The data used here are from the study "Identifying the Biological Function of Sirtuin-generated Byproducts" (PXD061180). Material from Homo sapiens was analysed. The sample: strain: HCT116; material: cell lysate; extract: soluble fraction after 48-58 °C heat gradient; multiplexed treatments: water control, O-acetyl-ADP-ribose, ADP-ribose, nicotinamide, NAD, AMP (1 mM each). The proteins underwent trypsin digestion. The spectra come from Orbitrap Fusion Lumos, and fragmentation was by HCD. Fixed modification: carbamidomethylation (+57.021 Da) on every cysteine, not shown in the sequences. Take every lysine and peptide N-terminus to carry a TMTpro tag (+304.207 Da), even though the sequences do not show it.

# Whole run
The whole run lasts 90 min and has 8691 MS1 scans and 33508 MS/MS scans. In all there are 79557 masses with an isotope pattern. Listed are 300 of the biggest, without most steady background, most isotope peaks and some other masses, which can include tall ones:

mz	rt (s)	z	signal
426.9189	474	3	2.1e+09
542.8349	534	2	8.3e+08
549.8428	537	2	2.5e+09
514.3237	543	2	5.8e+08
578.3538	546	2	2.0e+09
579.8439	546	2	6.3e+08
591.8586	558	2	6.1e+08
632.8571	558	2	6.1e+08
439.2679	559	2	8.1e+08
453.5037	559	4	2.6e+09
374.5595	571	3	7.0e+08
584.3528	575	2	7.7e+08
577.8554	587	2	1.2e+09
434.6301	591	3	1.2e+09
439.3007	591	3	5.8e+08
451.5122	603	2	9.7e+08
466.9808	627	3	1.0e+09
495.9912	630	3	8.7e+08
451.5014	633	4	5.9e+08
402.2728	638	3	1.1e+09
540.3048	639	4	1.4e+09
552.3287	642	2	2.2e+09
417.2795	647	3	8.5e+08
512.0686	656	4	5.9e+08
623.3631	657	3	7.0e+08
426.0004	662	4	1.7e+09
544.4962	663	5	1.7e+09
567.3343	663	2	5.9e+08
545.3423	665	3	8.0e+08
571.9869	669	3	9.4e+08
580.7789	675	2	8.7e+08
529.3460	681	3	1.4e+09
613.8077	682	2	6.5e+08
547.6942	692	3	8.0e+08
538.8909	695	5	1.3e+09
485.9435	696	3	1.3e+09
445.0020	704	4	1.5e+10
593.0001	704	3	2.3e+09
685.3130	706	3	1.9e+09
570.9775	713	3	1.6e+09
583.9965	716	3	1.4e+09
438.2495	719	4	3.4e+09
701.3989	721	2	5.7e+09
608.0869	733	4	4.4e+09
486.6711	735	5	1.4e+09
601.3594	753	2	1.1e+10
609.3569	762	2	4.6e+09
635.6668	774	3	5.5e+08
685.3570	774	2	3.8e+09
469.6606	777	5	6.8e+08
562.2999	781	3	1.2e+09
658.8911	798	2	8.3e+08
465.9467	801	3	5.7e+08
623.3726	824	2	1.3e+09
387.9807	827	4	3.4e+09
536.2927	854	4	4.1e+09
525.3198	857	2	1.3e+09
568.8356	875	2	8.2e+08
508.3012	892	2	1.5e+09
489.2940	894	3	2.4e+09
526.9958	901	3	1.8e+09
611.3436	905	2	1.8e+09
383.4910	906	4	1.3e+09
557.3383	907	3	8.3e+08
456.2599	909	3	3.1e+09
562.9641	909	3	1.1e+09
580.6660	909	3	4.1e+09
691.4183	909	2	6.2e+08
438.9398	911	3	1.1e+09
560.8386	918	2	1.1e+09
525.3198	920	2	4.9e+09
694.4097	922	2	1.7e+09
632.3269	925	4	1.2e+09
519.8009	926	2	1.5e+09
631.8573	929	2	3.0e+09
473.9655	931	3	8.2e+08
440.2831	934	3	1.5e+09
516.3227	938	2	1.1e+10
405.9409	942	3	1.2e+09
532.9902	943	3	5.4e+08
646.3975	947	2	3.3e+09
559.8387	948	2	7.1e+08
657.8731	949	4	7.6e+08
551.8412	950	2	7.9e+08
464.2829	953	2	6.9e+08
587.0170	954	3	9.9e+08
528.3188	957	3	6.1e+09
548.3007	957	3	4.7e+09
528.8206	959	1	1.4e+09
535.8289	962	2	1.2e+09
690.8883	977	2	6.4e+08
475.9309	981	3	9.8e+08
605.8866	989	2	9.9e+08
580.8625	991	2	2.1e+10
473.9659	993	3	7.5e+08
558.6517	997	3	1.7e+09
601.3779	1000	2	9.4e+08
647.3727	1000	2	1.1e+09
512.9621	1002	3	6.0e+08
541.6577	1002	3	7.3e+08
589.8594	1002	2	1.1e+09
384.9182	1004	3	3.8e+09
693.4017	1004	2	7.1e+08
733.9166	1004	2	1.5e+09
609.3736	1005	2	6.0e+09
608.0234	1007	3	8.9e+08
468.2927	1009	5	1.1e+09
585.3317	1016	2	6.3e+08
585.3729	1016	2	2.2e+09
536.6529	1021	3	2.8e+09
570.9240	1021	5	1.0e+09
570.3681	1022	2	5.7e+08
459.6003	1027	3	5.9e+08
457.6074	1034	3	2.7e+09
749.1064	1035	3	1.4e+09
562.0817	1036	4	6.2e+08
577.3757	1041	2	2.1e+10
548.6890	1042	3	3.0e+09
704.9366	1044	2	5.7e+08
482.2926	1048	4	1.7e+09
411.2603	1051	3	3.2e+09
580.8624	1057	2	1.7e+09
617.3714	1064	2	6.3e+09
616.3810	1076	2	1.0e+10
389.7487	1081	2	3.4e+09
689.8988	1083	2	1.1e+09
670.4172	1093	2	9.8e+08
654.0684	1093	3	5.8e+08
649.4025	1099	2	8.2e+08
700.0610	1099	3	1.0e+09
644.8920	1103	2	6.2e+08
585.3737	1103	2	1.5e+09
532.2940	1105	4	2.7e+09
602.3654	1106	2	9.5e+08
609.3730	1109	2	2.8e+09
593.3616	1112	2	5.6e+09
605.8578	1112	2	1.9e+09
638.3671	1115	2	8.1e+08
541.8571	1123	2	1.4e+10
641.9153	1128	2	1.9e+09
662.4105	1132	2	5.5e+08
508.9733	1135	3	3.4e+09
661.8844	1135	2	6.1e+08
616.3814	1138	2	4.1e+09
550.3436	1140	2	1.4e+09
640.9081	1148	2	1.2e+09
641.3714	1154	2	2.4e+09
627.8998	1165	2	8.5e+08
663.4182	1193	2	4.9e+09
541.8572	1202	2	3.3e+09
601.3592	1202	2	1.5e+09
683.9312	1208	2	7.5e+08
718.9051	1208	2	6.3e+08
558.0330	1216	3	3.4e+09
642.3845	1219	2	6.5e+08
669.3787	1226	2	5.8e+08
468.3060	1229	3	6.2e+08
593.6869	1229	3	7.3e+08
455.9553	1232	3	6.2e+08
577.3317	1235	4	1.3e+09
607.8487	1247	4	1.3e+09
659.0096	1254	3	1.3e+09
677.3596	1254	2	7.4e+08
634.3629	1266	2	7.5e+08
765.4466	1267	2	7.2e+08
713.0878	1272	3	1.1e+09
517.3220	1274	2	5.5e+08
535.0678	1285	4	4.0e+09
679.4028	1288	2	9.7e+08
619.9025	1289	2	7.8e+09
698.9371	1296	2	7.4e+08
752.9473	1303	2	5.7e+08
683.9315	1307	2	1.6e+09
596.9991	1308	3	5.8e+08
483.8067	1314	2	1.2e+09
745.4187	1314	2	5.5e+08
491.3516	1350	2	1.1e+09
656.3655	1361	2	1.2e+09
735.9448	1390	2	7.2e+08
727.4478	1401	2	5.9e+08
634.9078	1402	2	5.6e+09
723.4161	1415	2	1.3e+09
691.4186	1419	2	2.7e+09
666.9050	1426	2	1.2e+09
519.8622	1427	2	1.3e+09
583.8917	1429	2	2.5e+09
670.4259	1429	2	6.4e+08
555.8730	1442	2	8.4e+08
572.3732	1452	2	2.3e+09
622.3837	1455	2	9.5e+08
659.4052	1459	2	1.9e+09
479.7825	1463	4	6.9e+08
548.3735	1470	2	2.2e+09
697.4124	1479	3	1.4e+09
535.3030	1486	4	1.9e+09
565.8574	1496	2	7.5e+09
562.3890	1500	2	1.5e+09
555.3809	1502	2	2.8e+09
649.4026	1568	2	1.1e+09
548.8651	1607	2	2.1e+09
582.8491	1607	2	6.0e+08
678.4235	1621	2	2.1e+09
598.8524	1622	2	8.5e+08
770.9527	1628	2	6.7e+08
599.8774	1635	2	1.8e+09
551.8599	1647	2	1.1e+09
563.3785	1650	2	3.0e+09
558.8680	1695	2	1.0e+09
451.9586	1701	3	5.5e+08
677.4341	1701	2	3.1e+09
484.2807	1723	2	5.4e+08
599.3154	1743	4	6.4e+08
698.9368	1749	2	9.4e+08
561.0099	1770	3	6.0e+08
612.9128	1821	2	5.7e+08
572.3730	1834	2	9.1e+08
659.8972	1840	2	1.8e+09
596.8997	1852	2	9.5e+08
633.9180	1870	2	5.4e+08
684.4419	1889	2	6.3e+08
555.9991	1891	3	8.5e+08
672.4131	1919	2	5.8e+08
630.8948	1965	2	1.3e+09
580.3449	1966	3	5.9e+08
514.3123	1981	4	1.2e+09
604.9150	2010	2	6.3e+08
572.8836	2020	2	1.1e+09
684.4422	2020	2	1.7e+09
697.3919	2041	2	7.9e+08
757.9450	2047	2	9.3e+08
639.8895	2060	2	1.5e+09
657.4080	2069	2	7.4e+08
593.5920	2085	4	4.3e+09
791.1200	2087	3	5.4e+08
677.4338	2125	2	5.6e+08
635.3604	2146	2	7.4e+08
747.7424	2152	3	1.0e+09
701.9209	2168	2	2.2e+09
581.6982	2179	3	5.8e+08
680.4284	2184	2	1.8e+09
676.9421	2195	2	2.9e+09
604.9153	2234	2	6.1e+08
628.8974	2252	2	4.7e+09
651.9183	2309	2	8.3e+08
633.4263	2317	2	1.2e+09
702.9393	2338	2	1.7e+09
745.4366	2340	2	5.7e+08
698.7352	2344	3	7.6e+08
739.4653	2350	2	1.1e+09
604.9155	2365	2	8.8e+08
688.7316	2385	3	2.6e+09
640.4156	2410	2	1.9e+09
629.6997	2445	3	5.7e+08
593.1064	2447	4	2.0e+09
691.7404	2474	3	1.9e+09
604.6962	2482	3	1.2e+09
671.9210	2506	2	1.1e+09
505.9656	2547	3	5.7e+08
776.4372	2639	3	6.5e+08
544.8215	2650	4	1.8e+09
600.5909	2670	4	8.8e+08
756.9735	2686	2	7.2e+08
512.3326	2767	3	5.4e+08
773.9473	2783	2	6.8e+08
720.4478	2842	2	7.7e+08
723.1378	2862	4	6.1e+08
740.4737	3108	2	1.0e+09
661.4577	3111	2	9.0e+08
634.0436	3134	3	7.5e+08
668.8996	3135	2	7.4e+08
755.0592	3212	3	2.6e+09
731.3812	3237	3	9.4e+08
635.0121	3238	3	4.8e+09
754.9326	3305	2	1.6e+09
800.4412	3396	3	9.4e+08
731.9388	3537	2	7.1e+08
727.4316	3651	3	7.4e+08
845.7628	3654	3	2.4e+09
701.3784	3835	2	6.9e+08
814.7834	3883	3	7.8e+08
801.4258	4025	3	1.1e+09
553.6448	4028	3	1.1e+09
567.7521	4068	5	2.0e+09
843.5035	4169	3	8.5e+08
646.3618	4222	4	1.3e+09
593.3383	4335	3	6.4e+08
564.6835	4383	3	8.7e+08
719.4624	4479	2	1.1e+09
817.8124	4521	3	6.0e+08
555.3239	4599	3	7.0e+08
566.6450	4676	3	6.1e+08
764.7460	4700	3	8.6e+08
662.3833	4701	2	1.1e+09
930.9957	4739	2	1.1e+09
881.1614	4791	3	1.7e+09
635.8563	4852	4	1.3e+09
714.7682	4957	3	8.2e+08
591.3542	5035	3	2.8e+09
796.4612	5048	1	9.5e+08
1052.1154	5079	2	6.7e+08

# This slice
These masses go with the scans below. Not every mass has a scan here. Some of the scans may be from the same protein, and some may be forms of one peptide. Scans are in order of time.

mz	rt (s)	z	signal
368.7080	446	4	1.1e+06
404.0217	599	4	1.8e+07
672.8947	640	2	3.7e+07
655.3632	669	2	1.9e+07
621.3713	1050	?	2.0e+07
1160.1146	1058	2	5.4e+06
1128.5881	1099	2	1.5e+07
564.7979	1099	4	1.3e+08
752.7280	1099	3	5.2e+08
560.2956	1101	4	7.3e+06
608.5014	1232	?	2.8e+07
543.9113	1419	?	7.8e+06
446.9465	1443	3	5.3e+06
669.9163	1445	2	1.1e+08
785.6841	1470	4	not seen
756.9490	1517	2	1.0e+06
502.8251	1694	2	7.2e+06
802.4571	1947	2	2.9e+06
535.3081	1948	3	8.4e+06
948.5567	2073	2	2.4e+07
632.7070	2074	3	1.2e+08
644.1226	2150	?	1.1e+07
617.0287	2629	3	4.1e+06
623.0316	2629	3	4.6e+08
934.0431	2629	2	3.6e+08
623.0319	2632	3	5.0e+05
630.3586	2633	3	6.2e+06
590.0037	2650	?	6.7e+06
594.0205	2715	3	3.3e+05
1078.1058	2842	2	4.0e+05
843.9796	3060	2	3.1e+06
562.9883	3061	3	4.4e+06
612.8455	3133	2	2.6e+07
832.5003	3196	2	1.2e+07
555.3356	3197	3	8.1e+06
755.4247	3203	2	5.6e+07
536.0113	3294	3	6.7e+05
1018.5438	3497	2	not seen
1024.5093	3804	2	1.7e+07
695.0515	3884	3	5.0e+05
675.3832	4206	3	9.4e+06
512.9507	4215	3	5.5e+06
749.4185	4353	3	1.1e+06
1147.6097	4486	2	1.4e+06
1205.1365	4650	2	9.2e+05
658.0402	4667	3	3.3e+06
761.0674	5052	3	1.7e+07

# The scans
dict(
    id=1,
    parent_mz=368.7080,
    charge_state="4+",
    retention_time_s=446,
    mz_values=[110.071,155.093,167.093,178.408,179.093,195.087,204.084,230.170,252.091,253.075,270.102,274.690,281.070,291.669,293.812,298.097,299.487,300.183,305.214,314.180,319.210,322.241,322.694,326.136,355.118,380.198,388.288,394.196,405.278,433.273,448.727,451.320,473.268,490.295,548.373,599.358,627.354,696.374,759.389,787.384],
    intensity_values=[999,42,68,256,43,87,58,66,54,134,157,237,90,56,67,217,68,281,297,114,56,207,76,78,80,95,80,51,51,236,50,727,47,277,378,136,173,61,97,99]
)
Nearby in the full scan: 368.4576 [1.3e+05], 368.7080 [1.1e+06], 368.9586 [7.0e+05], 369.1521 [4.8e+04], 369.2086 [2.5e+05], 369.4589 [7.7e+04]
Leading candidate: QGHCHPK
Probability correct: 0.99
What each peak is:
- y1, 451.320
- y2, 548.373
- y2++, 274.690
- b1, 433.273
- b2, 490.295
- b3, 627.354
- b3++, 314.180
- b4, 787.384
- b4++, 394.196
- b2-NH3, 473.268
- a1, 405.278
- a3, 599.358
- a4, 759.389
- int GH-CO, 167.093
- int GH, 195.087
- int HC-CO, 270.102
- int HC, 298.097
- int GHC, 355.118
- imm(H), 110.071
- cleaved tag, 305.214

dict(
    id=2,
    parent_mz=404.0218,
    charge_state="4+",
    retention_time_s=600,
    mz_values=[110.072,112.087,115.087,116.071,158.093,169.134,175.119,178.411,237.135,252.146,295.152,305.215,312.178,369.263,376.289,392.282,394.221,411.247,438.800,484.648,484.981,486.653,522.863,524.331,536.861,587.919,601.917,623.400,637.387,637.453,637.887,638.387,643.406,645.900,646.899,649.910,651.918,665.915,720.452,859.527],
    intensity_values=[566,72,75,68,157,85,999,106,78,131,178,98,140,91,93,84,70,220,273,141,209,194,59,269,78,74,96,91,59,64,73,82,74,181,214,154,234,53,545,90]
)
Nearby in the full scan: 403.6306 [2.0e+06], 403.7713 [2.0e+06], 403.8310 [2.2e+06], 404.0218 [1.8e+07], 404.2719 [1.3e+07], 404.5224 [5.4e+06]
Leading candidate: KRPVIVHR
Probability correct: 0.99
What each peak is:
- y1, 175.119
- y2, 312.178
- y3, 411.247
- y4, 524.331
- y5, 623.400
- y6, 720.452
- b1++, 369.263
- b5++, 601.917
- y1-NH3, 158.093
- y2-NH3, 295.152
- y3-NH3, 394.221
- y7-NH3, 859.527
- b2-NH3++, 438.800
- b4-NH3++, 536.861
- int VH, 237.135
- imm(H), 110.072
- imm(R-NH3), 112.087
- cleaved tag, 305.215

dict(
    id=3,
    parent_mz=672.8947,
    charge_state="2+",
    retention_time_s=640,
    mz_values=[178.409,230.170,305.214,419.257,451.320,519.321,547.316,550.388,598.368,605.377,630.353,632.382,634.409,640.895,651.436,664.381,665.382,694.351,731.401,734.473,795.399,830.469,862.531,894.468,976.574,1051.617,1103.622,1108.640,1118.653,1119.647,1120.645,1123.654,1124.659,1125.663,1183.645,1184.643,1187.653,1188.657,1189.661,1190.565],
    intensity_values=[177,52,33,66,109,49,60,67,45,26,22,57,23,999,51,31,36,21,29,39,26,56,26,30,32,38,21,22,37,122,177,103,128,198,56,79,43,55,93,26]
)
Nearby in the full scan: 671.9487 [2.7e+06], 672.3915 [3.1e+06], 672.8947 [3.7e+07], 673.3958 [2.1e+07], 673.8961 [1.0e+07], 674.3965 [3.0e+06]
Leading candidate: NAGM[Oxidation]TVK
Probability correct: 0.99
What each peak is:
- y1, 451.320
- y2, 550.388
- y3, 651.436
- b1, 419.257
- b3, 547.316
- b4, 694.351
- b5, 795.399
- b6, 894.468
- y3-NH3, 634.409
- y4-CH4SO, 734.473
- y6-CH4SO, 862.531
- b4-CH4SO, 630.353
- b5-CH4SO, 731.401
- b6-CH4SO, 830.469
- a3, 519.321
- prec-CH4SO++, 640.895
- prec-NH3++, 664.381
- cleaved tag, 305.214

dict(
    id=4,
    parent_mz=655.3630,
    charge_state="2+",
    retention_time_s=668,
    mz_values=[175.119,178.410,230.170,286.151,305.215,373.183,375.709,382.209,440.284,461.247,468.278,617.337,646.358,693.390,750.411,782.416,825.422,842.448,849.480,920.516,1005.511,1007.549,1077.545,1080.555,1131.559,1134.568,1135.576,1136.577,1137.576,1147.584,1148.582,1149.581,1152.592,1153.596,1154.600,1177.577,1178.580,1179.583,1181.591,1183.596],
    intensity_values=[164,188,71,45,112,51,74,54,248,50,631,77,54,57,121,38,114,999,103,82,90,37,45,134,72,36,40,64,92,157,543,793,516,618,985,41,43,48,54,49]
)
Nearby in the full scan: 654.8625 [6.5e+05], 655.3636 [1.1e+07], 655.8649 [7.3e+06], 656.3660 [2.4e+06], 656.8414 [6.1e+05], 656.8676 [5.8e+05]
Leading candidate: YPQGVASQR
Probability correct: 0.99
What each peak is:
- y1, 175.119
- y4, 461.247
- y6, 617.337
- y8, 842.448
- b1, 468.278
- b3, 693.390
- b4, 750.411
- b5, 849.480
- b6, 920.516
- b7, 1007.549
- y2-NH3, 286.151
- y3-NH3, 373.183
- y8-NH3, 825.422
- a1, 440.284
- prec-H2O++, 646.358
- int PQGV, 382.209
- cleaved tag, 305.215

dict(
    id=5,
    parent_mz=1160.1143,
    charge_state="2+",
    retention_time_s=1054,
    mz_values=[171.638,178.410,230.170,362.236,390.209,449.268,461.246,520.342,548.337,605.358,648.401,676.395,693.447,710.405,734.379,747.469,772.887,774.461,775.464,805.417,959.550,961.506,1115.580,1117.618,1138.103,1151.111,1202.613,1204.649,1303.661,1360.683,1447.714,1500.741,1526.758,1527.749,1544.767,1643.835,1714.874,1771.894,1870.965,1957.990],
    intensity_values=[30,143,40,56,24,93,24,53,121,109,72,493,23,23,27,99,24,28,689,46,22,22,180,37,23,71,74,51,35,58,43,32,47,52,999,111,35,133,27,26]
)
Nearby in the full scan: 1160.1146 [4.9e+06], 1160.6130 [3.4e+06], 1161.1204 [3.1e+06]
Leading candidate: GSVGAVPSGTSPGGVATTAAAGSR
Probability correct: 0.99
What each peak is:
- y4, 390.209
- y5, 461.246
- y8, 734.379
- y9, 805.417
- y11, 961.506
- y13, 1115.580
- y14, 1202.613
- y15, 1303.661
- y16, 1360.683
- y17, 1447.714
- y18, 1544.767
- y18++, 772.887
- y19, 1643.835
- y20, 1714.874
- y21, 1771.894
- y22, 1870.965
- y23, 1957.990
- b1, 362.236
- b2, 449.268
- b3, 548.337
- b4, 605.358
- b5, 676.395
- b6, 775.464
- b8, 959.550
- b10, 1117.618
- b11, 1204.649
- y18-H2O, 1526.758
- y18-NH3, 1527.749
- a3, 520.342
- a5, 648.401
- a6, 747.469
- prec-H2O++, 1151.111

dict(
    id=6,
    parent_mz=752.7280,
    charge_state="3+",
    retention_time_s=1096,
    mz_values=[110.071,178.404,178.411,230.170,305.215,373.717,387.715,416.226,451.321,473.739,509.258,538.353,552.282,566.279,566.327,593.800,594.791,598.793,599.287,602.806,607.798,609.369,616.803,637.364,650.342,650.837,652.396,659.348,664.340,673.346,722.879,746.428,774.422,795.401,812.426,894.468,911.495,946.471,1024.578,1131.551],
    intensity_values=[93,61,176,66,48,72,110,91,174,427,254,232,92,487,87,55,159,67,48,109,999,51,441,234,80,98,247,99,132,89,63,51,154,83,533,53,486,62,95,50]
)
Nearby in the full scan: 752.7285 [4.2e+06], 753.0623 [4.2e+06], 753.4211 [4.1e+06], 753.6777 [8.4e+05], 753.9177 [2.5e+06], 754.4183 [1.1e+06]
Leading candidate: FNAHGDANTIVCNSK
Probability correct: 0.99
What each peak is:
- y1, 451.321
- y2, 538.353
- y3, 652.396
- y4, 812.426
- y5, 911.495
- y6, 1024.578
- b2, 566.327
- b3, 637.364
- b4, 774.422
- b4++, 387.715
- b5++, 416.226
- b6, 946.471
- b6++, 473.739
- b7++, 509.258
- b8, 1131.551
- b8++, 566.279
- b9++, 616.803
- b10++, 673.346
- b11++, 722.879
- y4-NH3, 795.401
- y5-NH3, 894.468
- b9-H2O++, 607.798
- b10-H2O++, 664.340
- a3, 609.369
- a4, 746.428
- imm(H), 110.071
- cleaved tag, 305.215

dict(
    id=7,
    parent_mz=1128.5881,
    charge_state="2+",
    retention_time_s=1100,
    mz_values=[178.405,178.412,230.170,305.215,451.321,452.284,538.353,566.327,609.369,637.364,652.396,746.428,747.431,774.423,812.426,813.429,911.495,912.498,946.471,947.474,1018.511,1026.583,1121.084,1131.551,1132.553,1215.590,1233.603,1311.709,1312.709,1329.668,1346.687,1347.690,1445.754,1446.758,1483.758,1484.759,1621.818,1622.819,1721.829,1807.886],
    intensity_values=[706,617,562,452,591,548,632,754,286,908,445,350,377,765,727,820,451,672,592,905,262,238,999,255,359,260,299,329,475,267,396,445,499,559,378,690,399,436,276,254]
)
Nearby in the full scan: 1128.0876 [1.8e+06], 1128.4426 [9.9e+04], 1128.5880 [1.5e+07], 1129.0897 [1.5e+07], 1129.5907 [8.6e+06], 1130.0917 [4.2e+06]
Same neutral mass as scan 6, in a different charge state and at about the same time. Shared peaks include scan 6's b4, b6, b8, y1, y2, y3, y4 and y5.
Leading candidate: FNAHGDANTIVCNSK
Probability correct: 0.99
What each peak is:
- y1, 451.321
- y2, 538.353
- y3, 652.396
- y4, 812.426
- y5, 911.495
- b1, 452.284
- b2, 566.327
- b3, 637.364
- b4, 774.423
- b6, 946.471
- b8, 1131.551
- b5-H2O, 813.429
- a3, 609.369
- a4, 746.428
- cleaved tag, 305.215
- b8 isotope, 1132.553

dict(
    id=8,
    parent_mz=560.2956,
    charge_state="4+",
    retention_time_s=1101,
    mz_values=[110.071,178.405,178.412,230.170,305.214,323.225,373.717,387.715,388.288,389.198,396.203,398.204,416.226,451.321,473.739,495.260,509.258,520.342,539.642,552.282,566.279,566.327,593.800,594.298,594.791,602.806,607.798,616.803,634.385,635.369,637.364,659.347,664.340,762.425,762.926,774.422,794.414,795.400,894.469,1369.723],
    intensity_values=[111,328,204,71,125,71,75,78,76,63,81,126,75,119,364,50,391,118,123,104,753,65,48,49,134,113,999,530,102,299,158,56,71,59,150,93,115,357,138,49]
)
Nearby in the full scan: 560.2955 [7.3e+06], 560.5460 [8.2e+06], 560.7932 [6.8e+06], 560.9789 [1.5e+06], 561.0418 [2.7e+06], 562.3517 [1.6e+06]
Compared with scan 7, the neutral mass is about 18.01 Da lighter. Shared peaks include scan 7's b2, b3, b4 and y1.
Leading candidate: FNAHGDANT[Dehydrated]IVCNSK
Probability correct: 0.65
Also possible: FNAHGDANTIVCNS[Dehydrated]K (0.25)
Positional isomers that this scan does not fully resolve.
What each peak is (top candidate):
- y1, 451.321
- b2, 566.327
- b3, 637.364
- b4, 774.422
- b4++, 387.715
- b5++, 416.226
- b6++, 473.739
- b7++, 509.258
- b8++, 566.279
- b9++, 607.798
- b10++, 664.340
- y2-H2O, 520.342
- y3-H2O, 634.385
- y3-NH3, 635.369
- y4-H2O, 794.414
- y4-NH3, 795.400
- y4-NH3++, 398.204
- y5-NH3, 894.469
- imm(H), 110.071
- cleaved tag, 305.214

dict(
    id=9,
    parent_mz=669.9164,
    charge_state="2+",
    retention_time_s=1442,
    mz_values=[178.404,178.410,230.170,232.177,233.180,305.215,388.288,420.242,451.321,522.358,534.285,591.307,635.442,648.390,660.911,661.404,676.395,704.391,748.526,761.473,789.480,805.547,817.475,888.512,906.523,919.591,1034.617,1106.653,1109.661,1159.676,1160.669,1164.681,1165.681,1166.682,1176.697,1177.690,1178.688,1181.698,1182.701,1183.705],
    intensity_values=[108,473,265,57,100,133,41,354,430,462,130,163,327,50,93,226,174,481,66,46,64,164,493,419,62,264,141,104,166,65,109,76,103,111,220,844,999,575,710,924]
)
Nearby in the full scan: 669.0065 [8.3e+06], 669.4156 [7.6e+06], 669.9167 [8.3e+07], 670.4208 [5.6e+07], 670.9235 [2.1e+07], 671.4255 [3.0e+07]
Leading candidate: DNGLLAK
Probability correct: 0.99
What each peak is:
- y1, 451.321
- y2, 522.358
- y3, 635.442
- y4, 748.526
- y5, 805.547
- y6, 919.591
- b1, 420.242
- b2, 534.285
- b3, 591.307
- b4, 704.391
- b5, 817.475
- b6, 888.512
- a4, 676.395
- a5, 789.480
- prec-H2O++, 660.911
- prec-NH3++, 661.404
- cleaved tag, 305.215

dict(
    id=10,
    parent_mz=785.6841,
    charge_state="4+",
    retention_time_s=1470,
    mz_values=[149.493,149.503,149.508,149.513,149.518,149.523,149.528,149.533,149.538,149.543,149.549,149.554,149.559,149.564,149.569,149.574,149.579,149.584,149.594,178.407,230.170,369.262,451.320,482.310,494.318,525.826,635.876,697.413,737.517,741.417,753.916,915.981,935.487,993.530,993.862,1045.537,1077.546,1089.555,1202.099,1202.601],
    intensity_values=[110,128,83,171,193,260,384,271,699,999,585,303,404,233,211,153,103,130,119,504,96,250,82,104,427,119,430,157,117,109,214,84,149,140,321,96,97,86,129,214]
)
Leading candidate: KPESPYGNLCDAPDSPRPVK
Probability correct: 0.90
What each peak is:
- y1, 451.320
- y6++, 494.318
- y9++, 635.876
- y16++, 1045.537
- y19++, 1202.099
- b1, 737.517
- b1++, 369.262
- b3++, 482.310
- b4++, 525.826
- b8++, 741.417
- b11++, 935.487
- y19++ isotope, 1202.601

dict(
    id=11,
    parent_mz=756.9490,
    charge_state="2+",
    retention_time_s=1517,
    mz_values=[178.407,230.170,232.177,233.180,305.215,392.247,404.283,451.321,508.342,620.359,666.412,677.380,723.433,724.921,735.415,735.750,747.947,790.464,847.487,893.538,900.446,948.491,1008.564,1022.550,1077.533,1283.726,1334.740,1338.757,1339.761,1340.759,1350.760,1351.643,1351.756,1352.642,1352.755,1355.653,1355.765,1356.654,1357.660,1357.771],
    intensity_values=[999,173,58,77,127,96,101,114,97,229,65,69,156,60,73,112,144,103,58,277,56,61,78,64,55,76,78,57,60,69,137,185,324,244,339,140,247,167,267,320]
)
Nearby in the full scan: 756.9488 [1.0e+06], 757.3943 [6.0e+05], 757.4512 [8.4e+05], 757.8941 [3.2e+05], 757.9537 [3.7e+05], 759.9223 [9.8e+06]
Leading candidate: SLDGLGGTGK
Probability correct: 0.99
What each peak is:
- y1, 451.321
- y2, 508.342
- y4, 666.412
- y5, 723.433
- y7, 893.538
- y8, 1008.564
- b1, 392.247
- b3, 620.359
- b4, 677.380
- b5, 790.464
- b6, 847.487
- prec-H2O++, 747.947
- cleaved tag, 305.215

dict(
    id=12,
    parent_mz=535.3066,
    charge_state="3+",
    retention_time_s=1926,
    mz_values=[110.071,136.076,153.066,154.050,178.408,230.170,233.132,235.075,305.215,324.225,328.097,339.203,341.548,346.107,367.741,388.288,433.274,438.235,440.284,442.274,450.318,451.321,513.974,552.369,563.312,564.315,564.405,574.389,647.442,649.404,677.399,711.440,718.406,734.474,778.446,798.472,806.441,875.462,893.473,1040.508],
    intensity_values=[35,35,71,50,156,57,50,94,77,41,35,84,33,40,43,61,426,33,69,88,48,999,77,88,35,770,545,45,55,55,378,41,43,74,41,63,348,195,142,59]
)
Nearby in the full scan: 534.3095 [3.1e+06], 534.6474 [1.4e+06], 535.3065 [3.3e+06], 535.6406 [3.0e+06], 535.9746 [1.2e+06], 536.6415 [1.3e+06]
Leading candidate: IDLCSM[Oxidation]LK
Probability correct: 0.98
What each peak is:
- y1, 451.321
- y2, 564.405
- y3, 711.440
- y4, 798.472
- b4, 806.441
- b5, 893.473
- b6, 1040.508
- y3-CH4SO, 647.442
- y4-CH4SO, 734.474
- b5-H2O, 875.462
- a4, 778.446
- prec-CH4SO+++, 513.974
- int SM[Oxidation], 235.075
- cleaved tag, 305.215

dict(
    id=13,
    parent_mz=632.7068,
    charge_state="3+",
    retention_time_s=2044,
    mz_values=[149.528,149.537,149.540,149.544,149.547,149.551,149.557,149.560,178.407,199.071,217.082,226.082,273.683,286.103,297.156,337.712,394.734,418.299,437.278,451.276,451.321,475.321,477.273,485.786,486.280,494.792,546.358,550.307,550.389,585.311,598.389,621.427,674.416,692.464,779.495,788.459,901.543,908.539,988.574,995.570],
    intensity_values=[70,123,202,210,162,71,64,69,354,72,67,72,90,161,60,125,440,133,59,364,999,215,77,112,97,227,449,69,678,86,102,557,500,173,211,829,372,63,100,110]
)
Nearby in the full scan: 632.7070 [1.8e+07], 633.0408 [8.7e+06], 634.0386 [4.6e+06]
Leading candidate: LGAQNLSESAAVK
Probability correct: 0.99
What each peak is:
- y1, 451.321
- y2, 550.389
- y3, 621.427
- y4, 692.464
- y5, 779.495
- y6, 908.539
- y7, 995.570
- b1, 418.299
- b2, 475.321
- b3, 546.358
- b4, 674.416
- b5, 788.459
- b6, 901.543
- b7, 988.574
- int SE-H2O, 199.071
- int SE, 217.082

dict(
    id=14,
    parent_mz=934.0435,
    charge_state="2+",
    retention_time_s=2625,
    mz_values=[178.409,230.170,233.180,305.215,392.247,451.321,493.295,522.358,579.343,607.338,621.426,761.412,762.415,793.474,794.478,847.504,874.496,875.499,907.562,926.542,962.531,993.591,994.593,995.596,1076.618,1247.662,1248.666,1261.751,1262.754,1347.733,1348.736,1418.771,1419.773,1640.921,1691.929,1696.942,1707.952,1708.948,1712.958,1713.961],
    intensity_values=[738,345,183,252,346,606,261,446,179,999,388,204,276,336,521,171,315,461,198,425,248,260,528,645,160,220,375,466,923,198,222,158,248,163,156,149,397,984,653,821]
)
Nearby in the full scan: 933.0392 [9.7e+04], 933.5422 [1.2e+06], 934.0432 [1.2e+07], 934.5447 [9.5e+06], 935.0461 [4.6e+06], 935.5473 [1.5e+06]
Leading candidate: STNPGISIGDVAK
Probability correct: 0.99
What each peak is:
- y1, 451.321
- y2, 522.358
- y3, 621.426
- y5, 793.474
- y7, 993.591
- b1, 392.247
- b2, 493.295
- b3, 607.338
- b5, 761.412
- b6, 874.496
- a3, 579.343
- cleaved tag, 305.215

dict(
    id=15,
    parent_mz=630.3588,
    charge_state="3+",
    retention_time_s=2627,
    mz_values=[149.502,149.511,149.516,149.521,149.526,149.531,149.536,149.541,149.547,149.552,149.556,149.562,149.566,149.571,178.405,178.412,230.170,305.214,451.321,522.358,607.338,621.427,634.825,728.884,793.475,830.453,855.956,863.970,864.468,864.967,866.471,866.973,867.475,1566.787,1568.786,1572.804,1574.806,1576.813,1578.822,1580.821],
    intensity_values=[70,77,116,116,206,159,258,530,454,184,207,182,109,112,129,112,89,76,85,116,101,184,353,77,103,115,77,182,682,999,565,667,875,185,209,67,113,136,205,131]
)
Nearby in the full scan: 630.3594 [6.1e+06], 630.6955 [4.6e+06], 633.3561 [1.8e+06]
Leading candidate: STNPGISIGDVAK with a sodium ion in place of a proton (+21.982 Da); the site is not settled
Probability correct: 0.40
Also possible: none of these (0.60)
What each peak is:
- y1, 451.321
- y2, 522.358
- y3, 621.427
- b3, 607.338
- cleaved tag, 305.214

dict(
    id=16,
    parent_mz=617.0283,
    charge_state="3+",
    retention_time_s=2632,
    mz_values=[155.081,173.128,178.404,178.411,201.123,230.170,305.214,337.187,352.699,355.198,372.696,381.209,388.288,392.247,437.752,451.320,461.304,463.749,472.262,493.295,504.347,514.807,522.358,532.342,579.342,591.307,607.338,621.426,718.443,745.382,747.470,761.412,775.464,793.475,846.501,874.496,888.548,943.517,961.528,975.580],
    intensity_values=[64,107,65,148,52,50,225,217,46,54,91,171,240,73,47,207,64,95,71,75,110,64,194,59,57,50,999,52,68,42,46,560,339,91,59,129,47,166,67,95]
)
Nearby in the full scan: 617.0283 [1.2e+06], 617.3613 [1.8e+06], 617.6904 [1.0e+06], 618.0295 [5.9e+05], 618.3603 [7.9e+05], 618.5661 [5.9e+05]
Compared with scan 14, the neutral mass is about 18.01 Da lighter. The peaks in common include that scan's b1, b2, b3, b5, b6, y1, y2 and y3. Moved by the same mass: scan 14's y5 to 775.464, y7 to 975.580.
Leading candidate: STNPGISIGD[Dehydrated]VAK
Probability correct: 0.90
What each peak is:
- y1, 451.320
- y2, 522.358
- y3, 621.426
- y4, 718.443
- y5, 775.464
- y6, 888.548
- y7, 975.580
- b1, 392.247
- b2, 493.295
- b3, 607.338
- b5, 761.412
- b6, 874.496
- b7, 961.528
- y2-H2O, 504.347
- b7-H2O, 943.517
- a3, 579.342
- a6, 846.501
- int PG, 155.081
- int IS-CO, 173.128
- int IS, 201.123
- int PGIS, 355.198
- cleaved tag, 305.214

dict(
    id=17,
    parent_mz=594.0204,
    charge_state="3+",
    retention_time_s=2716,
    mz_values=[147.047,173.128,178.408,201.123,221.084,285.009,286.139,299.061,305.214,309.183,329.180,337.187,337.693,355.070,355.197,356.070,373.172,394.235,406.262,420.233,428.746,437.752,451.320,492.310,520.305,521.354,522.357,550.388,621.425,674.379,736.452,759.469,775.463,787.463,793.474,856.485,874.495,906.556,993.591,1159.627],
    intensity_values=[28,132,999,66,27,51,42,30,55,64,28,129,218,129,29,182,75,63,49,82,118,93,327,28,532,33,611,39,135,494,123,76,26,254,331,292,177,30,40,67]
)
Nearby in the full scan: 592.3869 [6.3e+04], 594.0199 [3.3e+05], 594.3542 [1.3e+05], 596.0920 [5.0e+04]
Against scan 14, the neutral mass is about 87.03 Da lighter. Shared peaks include that scan's y1, y2, y3, y5 and y7. Shifted by that mass: scan 14's b2 to 406.262 (b1 here), b3 to 520.305 (b2 here), b5 to 674.379 (b4 here), b6 to 787.463 (b5 here).
Leading candidate: TNPGISIGDVAK
Probability correct: 0.99
What each peak is:
- y1, 451.320
- y2, 522.357
- y3, 621.425
- y4, 736.452
- y5, 793.474
- y6, 906.556
- y7, 993.591
- b1, 406.262
- b2, 520.305
- b4, 674.379
- b5, 787.463
- b6, 874.495
- b9, 1159.627
- y5-H2O, 775.463
- b6-H2O, 856.485
- a2, 492.310
- a5, 759.469
- int IS-CO, 173.128
- int IS, 201.123
- int IGD, 286.139
- int PGIS, 355.197
- int SIGD, 373.172
- cleaved tag, 305.214

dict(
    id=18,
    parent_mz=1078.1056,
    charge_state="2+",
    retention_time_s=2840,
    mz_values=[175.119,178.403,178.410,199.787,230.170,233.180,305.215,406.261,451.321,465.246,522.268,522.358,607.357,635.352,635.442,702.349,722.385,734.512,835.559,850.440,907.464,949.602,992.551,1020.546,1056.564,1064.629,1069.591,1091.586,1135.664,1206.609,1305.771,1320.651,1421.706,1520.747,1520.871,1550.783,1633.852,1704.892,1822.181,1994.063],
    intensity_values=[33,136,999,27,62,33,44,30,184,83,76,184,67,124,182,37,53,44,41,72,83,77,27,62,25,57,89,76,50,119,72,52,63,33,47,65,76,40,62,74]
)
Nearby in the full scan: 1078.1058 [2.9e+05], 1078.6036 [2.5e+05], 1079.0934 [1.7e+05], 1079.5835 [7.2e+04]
Leading candidate: CGISQGLADNTVIAK
Probability correct: 0.99
What each peak is:
- y1, 451.321
- y2, 522.358
- y3, 635.442
- y4, 734.512
- y5, 835.559
- y6, 949.602
- y7, 1064.629
- y8, 1135.664
- y10, 1305.771
- y12, 1520.871
- b1, 465.246
- b2, 522.268
- b3, 635.352
- b4, 722.385
- b5, 850.440
- b6, 907.464
- b7, 1020.546
- b8, 1091.586
- b9, 1206.609
- b10, 1320.651
- b11, 1421.706
- b13, 1633.852
- b14, 1704.892
- a3, 607.357
- a7, 992.551
- prec-NH3++, 1069.591
- cleaved tag, 305.215

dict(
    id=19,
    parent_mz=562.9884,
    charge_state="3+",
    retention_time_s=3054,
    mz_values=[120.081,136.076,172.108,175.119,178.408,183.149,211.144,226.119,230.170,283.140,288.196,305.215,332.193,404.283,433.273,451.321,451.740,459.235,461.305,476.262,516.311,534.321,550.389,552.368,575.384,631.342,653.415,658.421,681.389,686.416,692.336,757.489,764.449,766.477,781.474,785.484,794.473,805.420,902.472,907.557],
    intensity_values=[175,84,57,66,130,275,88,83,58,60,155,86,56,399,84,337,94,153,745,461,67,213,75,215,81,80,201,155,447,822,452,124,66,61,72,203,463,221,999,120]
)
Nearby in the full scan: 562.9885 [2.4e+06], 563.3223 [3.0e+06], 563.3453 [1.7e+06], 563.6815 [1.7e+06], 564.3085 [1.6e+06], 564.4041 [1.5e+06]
Leading candidate: VGPQVPLSEPGFR
Probability correct: 0.99
What each peak is:
- y1, 175.119
- y4, 476.262
- y6, 692.336
- y7, 805.420
- y8, 902.472
- y8++, 451.740
- b1, 404.283
- b2, 461.305
- b4, 686.416
- b5, 785.484
- y4-NH3, 459.235
- a4, 658.421
- a5, 757.489
- int PL-CO, 183.149
- int PL, 211.144
- int PQ, 226.119
- int GPQ, 283.140
- imm(F), 120.081
- cleaved tag, 305.215
Apparently also in the isolation window: QTFLLQTTK (3+, m/z 563.35): y1 451.321, b2 534.321, y2 552.368, y3 653.415, b3 681.389, y4 781.474, b4 794.473, b5 907.557

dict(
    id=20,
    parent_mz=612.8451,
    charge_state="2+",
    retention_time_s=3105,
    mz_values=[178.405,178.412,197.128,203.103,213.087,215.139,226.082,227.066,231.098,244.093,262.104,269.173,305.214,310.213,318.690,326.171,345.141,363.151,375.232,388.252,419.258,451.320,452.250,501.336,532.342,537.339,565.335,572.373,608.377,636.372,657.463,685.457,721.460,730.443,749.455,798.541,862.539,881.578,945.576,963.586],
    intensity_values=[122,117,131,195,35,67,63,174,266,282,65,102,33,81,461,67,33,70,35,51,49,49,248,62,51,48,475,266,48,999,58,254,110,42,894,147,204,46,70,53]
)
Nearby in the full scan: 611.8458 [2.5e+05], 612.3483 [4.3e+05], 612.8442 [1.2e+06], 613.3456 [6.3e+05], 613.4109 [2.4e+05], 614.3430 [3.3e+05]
Leading candidate: M[Oxidation]IAILTEN
Probability correct: 0.99
What each peak is:
- y2, 262.104
- y3, 363.151
- b1, 452.250
- b2, 565.335
- b3, 636.372
- b4, 749.455
- b5, 862.539
- b6, 963.586
- y2-H2O, 244.093
- y3-H2O, 345.141
- b2-CH4SO, 501.336
- b3-CH4SO, 572.373
- b4-CH4SO, 685.457
- b5-CH4SO, 798.541
- b6-H2O, 945.576
- a2, 537.339
- a3, 608.377
- a4, 721.460
- int LT-H2O, 197.128
- int TE-CO, 203.103
- int TE-H2O, 213.087
- int LT, 215.139
- int TE, 231.098
- cleaved tag, 305.214

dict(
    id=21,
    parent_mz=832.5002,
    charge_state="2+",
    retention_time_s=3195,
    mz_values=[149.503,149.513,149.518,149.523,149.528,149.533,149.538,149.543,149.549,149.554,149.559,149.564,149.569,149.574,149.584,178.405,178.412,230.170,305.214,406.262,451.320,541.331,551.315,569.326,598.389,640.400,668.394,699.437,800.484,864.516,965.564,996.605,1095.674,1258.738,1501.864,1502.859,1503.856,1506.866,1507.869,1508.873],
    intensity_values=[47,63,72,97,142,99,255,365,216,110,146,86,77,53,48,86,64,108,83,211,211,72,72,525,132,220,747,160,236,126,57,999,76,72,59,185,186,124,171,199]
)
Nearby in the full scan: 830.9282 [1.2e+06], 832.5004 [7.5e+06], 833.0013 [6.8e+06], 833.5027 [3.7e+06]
Leading candidate: TYVPVTTFK
Probability correct: 0.99
What each peak is:
- y1, 451.320
- y2, 598.389
- y3, 699.437
- y4, 800.484
- y6, 996.605
- y7, 1095.674
- y8, 1258.738
- b1, 406.262
- b2, 569.326
- b3, 668.394
- b5, 864.516
- b6, 965.564
- b2-H2O, 551.315
- a2, 541.331
- a3, 640.400
- cleaved tag, 305.214

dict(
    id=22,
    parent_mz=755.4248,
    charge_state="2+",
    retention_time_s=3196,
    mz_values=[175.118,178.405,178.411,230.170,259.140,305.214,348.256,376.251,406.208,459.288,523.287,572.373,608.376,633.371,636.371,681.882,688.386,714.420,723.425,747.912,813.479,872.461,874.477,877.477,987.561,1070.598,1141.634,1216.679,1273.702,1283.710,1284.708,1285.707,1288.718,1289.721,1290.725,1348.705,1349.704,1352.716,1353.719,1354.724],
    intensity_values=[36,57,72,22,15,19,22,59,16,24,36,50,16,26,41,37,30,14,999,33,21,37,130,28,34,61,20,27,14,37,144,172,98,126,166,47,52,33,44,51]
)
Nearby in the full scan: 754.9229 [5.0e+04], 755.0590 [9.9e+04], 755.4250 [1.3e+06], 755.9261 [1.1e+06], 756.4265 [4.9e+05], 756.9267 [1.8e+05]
Leading candidate: AM[Oxidation]LPGSPLFTR
Probability correct: 0.99
What each peak is:
- y1, 175.118
- y5, 633.371
- y8, 874.477
- y9, 987.561
- b1, 376.251
- b2, 523.287
- b3, 636.371
- b6, 877.477
- y2-NH3, 259.140
- y3-NH3, 406.208
- y10-CH4SO, 1070.598
- b2-CH4SO, 459.288
- b3-CH4SO, 572.373
- b6-CH4SO, 813.479
- b9-H2O, 1216.679
- a1, 348.256
- a3, 608.376
- prec-CH4SO++, 723.425
- cleaved tag, 305.214

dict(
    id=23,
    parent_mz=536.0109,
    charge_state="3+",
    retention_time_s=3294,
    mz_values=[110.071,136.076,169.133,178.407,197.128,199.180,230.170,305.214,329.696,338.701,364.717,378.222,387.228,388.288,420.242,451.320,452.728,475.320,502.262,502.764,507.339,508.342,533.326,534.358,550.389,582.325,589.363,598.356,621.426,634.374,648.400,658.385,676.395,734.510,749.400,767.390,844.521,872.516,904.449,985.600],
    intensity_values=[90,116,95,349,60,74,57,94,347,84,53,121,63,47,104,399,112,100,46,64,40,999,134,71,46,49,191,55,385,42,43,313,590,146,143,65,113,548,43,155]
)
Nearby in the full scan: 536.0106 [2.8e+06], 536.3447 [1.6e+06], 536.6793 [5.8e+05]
Leading candidate: GLNSPVLIGK
Probability correct: 0.99
What each peak is:
- y1, 451.320
- y2, 508.342
- y3, 621.426
- y4, 734.510
- b2, 475.320
- b3, 589.363
- b4, 676.395
- b6, 872.516
- b7, 985.600
- b4-H2O, 658.385
- a4, 648.400
- a6, 844.521
- int PV-CO, 169.133
- int PV, 197.128
- cleaved tag, 305.214

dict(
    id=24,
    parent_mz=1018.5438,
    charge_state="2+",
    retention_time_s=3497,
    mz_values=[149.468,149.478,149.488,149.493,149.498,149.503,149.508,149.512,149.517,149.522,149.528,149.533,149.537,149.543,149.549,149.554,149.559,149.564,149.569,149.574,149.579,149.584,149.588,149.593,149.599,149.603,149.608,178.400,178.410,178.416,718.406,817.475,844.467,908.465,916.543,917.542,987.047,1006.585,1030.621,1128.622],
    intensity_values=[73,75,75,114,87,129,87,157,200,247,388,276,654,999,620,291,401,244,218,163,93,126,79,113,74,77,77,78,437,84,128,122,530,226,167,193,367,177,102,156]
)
Leading candidate: GEAGVVVPDPGYLM[Oxidation]GVR
Probability correct: 0.55
Also possible: GEAGVVVPDP[Oxidation]GYLMGVR (0.10); none of these (0.35)
Positional isomers that this scan does not fully resolve.
What each peak is (top candidate):
- y8, 908.465
- b5, 718.406
- b6, 817.475
- b7, 916.543
- b9, 1128.622
- y8-CH4SO, 844.467
- b7 isotope, 917.542

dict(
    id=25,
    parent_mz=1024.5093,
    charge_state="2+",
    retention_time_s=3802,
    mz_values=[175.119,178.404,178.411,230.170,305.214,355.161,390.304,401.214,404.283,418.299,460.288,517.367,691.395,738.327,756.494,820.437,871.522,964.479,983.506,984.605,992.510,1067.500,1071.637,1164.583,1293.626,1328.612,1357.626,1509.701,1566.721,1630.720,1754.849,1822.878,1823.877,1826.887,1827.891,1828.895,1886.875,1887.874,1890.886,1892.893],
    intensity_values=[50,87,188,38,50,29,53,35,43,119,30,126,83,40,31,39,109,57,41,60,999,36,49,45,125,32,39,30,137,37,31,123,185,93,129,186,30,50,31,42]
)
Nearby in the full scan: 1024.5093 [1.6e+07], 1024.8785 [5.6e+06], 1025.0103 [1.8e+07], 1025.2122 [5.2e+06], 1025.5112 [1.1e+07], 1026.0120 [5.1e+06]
Leading candidate: LGTDESCFNM[Oxidation]ILATR
Probability correct: 0.99
What each peak is:
- y1, 175.119
- y4, 460.288
- y11, 1357.626
- y14, 1630.720
- b1, 418.299
- b4, 691.395
- b5, 820.437
- b7, 1067.500
- b9, 1328.612
- y10-CH4SO, 1164.583
- y11-CH4SO, 1293.626
- y13-CH4SO, 1509.701
- y14-CH4SO, 1566.721
- b13-H2O, 1754.849
- a1, 390.304
- prec-CH4SO++, 992.510
- cleaved tag, 305.214

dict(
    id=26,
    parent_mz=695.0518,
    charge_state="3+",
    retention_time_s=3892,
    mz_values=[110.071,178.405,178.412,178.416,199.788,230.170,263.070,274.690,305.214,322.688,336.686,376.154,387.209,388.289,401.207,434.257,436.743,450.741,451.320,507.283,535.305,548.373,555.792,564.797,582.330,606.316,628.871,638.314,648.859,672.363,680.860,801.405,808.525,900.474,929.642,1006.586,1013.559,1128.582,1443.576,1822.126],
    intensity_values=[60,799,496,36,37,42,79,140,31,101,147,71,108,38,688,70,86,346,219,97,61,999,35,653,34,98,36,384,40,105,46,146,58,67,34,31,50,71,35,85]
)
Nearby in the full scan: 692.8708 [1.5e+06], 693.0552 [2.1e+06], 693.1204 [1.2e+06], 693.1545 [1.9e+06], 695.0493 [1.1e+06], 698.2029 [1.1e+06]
Leading candidate: ETHEVLDM[Oxidation]LFPK
Probability correct: 0.99
What each peak is:
- y1, 451.320
- y2, 548.373
- y2++, 274.690
- y4, 808.525
- b1, 434.257
- b2, 535.305
- b3, 672.363
- b3++, 336.686
- b4, 801.405
- b4++, 401.207
- b5, 900.474
- b5++, 450.741
- b6, 1013.559
- b6++, 507.283
- b7, 1128.582
- b7++, 564.797
- b8++, 638.314
- y6-CH4SO, 1006.586
- b7-H2O++, 555.792
- int DM[Oxidation], 263.070
- int LDM[Oxidation], 376.154
- imm(H), 110.071
- cleaved tag, 305.214

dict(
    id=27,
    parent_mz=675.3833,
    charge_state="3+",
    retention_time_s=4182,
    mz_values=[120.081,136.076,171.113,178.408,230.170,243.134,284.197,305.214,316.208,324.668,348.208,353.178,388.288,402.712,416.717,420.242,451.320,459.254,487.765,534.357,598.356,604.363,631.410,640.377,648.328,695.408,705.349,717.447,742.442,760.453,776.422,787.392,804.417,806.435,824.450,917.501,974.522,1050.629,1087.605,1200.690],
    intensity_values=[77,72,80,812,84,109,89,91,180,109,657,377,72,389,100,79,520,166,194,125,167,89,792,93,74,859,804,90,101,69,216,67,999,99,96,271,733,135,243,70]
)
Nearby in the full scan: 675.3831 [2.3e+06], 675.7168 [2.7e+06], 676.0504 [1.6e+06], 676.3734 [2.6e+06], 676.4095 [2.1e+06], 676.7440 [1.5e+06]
Leading candidate: DNNGVIGLLEPM[Oxidation]K
Probability correct: 0.99
What each peak is:
- y1, 451.320
- y2, 598.356
- y3, 695.408
- y3++, 348.208
- y4, 824.450
- b1, 420.242
- b3, 648.328
- b4, 705.349
- b5, 804.417
- b6, 917.501
- b7, 974.522
- b8, 1087.605
- b9, 1200.690
- y2-CH4SO, 534.357
- y3-CH4SO, 631.410
- y3-CH4SO++, 316.208
- y4-CH4SO, 760.453
- y4-H2O, 806.435
- b5-NH3, 787.392
- a5, 776.422
- int IG, 171.113
- int LE, 243.134
- int IGL, 284.197
- cleaved tag, 305.214

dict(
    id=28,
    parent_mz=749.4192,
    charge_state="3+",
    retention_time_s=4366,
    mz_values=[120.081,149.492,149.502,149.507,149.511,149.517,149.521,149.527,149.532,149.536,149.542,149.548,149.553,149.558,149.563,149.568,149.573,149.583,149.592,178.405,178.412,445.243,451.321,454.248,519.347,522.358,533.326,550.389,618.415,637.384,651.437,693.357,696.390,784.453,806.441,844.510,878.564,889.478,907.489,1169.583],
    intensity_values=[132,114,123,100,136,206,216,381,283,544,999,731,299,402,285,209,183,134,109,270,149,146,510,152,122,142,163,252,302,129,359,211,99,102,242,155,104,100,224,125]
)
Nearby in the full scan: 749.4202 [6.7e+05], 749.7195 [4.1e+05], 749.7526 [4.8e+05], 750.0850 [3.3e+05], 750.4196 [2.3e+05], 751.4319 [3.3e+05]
Leading candidate: EVCITFDQANLTVK
Probability correct: 0.99
What each peak is:
- y1, 451.321
- y2, 550.389
- y3, 651.437
- y5, 878.564
- b2, 533.326
- b3, 693.357
- b4, 806.441
- b5, 907.489
- b7, 1169.583
- b5-H2O, 889.478
- imm(F), 120.081

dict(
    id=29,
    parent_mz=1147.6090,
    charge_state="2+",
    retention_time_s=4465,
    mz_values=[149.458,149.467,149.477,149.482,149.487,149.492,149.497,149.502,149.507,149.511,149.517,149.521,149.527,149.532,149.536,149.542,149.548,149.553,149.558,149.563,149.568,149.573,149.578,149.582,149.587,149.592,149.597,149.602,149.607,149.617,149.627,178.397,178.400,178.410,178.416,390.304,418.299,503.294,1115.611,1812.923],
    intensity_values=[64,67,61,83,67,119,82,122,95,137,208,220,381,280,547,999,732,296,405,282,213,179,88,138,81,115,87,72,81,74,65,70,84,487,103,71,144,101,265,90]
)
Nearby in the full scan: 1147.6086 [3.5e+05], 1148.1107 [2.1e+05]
Leading candidate: IWTQEM[Oxidation]LLQVNDQSLR
Probability correct: 0.60
Also possible: none of these (0.40)
What each peak is:
- y4, 503.294
- b1, 418.299
- y15-CH4SO, 1812.923
- a1, 390.304
- prec-CH4SO++, 1115.611

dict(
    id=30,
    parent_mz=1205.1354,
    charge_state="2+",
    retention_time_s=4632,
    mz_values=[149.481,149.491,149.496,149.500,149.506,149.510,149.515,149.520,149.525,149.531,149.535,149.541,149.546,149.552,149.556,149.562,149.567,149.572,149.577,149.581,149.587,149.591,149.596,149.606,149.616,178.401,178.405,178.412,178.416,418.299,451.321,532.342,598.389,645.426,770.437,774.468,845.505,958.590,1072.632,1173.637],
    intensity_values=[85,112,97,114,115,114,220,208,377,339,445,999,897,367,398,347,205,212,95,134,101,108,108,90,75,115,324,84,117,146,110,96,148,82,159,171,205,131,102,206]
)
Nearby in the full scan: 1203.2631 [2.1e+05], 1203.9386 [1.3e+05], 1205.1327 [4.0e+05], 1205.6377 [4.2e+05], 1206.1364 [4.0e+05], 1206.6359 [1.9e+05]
Leading candidate: LNLEAINYM[Oxidation]AADGDFK
Probability correct: 0.99
What each peak is:
- y1, 451.321
- y2, 598.389
- y4, 770.437
- b1, 418.299
- b2, 532.342
- b3, 645.426
- b4, 774.468
- b5, 845.505
- b6, 958.590
- b7, 1072.632

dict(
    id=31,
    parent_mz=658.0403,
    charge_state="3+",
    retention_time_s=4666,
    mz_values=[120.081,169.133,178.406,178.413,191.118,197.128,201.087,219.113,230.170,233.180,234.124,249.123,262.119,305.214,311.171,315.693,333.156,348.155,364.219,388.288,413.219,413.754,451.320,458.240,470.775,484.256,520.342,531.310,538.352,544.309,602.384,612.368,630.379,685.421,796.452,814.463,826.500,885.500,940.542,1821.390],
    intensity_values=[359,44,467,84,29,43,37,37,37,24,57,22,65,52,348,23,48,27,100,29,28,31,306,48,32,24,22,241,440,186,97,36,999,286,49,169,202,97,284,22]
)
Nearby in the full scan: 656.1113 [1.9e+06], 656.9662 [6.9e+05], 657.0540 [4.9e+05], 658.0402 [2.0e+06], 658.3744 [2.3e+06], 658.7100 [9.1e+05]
Leading candidate: PEVPVNFAEFSK
Probability correct: 0.99
What each peak is:
- y1, 451.320
- y2, 538.352
- y3, 685.421
- y4, 814.463
- y5, 885.500
- b2, 531.310
- b3, 630.379
- b5, 826.500
- b6, 940.542
- y2-H2O, 520.342
- y4-H2O, 796.452
- b3-H2O, 612.368
- a3, 602.384
- int VP-CO, 169.133
- int FA-CO, 191.118
- int VP, 197.128
- int AE, 201.087
- int FA, 219.113
- int NF-CO, 234.124
- int NF, 262.119
- int PVN, 311.171
- int NFA, 333.156
- int FAE, 348.155
- int PVNF, 458.240
- imm(F), 120.081
- cleaved tag, 305.214

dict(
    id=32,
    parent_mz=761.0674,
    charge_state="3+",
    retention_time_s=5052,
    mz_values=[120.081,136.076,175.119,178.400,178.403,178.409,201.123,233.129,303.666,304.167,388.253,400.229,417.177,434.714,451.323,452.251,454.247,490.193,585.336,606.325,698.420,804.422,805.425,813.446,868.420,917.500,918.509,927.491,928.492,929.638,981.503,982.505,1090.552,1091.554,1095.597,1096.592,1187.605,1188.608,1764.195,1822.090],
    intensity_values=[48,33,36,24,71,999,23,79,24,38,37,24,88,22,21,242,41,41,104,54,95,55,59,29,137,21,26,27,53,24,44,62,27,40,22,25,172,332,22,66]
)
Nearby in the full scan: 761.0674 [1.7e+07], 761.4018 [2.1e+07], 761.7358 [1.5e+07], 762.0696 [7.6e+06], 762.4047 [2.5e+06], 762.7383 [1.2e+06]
Leading candidate: M[Oxidation]PGFDIIPYNDLPALER
Probability correct: 0.99
What each peak is:
- y1, 175.119
- y5, 585.336
- y6, 698.420
- y7, 813.446
- y8, 927.491
- y9, 1090.552
- y10, 1187.605
- b1, 452.251
- b3, 606.325
- b5, 868.420
- b6, 981.503
- b5-CH4SO, 804.422
- b6-CH4SO, 917.500
- int PGFD, 417.177
- int PYND, 490.193
- imm(F), 120.081
- imm(Y), 136.076

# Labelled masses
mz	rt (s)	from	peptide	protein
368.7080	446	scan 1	QGHCHPK	OAT
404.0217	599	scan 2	KRPVIVHR	TARS1
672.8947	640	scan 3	NAGM[Oxidation]TVK	DOCK9
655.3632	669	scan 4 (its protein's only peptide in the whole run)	YPQGVASQR	IGF2BP2 (rests on one peptide)
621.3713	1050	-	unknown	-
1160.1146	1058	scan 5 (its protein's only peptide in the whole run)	GSVGAVPSGTSPGGVATTAAAGSR	NFXL1 (rests on one peptide)
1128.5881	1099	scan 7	FNAHGDANTIVCNSK	LGALS1
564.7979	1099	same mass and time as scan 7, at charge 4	FNAHGDANTIVCNSK	LGALS1
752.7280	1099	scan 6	FNAHGDANTIVCNSK	LGALS1
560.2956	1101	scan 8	FNAHGDANT[Dehydrated]IVCNSK (site uncertain)	LGALS1
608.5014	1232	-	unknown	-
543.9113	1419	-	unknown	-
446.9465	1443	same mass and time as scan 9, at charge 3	DNGLLAK	OAT
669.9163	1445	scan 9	DNGLLAK	OAT
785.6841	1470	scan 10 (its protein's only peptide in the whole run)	KPESPYGNLCDAPDSPRPVK	AKAP11 (rests on one peptide)
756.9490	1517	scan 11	SLDGLGGTGK	PPP1R13L
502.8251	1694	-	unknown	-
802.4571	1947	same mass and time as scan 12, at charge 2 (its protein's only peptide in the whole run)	IDLCSM[Oxidation]LK	AKAP7 (rests on one peptide)
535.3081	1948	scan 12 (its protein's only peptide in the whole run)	IDLCSM[Oxidation]LK	AKAP7 (rests on one peptide)
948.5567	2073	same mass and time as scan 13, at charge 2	LGAQNLSESAAVK	PARK7
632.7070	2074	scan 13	LGAQNLSESAAVK	PARK7
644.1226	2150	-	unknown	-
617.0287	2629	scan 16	STNPGISIGD[Dehydrated]VAK	HMGB3
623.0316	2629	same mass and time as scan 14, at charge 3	STNPGISIGDVAK	HMGB3
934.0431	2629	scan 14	STNPGISIGDVAK	HMGB3
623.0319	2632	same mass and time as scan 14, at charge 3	STNPGISIGDVAK	HMGB3
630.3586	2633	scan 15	STNPGISIGDVAK with a sodium ion in place of a proton (+21.982 Da); the site is not settled (only a guess)	HMGB3, if the peptide is right
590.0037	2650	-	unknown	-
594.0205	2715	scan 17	TNPGISIGDVAK	HMGB3
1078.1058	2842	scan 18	CGISQGLADNTVIAK	TARS1
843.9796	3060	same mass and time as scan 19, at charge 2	VGPQVPLSEPGFR	EPS8L2
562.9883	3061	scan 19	VGPQVPLSEPGFR	EPS8L2
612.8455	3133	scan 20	M[Oxidation]IAILTEN	TARS1
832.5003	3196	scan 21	TYVPVTTFK	RPL31
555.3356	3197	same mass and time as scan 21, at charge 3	TYVPVTTFK	RPL31
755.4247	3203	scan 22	AM[Oxidation]LPGSPLFTR	PPP1R13L
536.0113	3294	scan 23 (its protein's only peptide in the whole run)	GLNSPVLIGK	AASDH (rests on one peptide)
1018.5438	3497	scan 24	GEAGVVVPDPGYLM[Oxidation]GVR (uncertain)	OAT, if the peptide is right
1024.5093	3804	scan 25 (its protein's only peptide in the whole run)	LGTDESCFNM[Oxidation]ILATR	ANXA7 (rests on one peptide)
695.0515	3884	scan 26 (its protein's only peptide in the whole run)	ETHEVLDM[Oxidation]LFPK	RUSF1 (rests on one peptide)
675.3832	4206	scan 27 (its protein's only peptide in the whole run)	DNNGVIGLLEPM[Oxidation]K	RCC1 (rests on one peptide)
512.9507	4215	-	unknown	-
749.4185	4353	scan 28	EVCITFDQANLTVK	LGALS1
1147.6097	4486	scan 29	IWTQEM[Oxidation]LLQVNDQSLR (uncertain)	EPS8L2, if the peptide is right
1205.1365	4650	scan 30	LNLEAINYM[Oxidation]AADGDFK	LGALS1
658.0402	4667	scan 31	PEVPVNFAEFSK	HMGB3
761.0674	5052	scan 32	M[Oxidation]PGFDIIPYNDLPALER	OAT

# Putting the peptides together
- Scans 1, 9 and 32: 3 peptides of Ornithine aminotransferase, mitochondrial (OAT, P04181). These scans cover residues 90-96, 201-217 and 399-405 of its 439 residues. Scan 24 may belong here too.
- Scans 2, 18 and 20: 3 peptides of Threonine--tRNA ligase 1, cytoplasmic (TARS1, P26639). These scans cover residues 107-121, 584-591 and 600-607 of its 723 residues.
- Scans 6, 7, 8, 28 and 30: 3 peptides of Galectin-1 (LGALS1, P09382). These scans cover residues 50-64, 87-100 and 113-128 of its 135 residues.
- Scans 11 and 22: 2 peptides of RelA-associated inhibitor (PPP1R13L, Q8WUF5). These scans cover residues 292-301 and 390-400 of its 828 residues.
- Scans 14, 16, 17 and 31: 3 peptides of High mobility group protein B3 (HMGB3, O15347). These scans cover residues 32-43 and 113-125 of its 200 residues. Scan 15 may belong here too.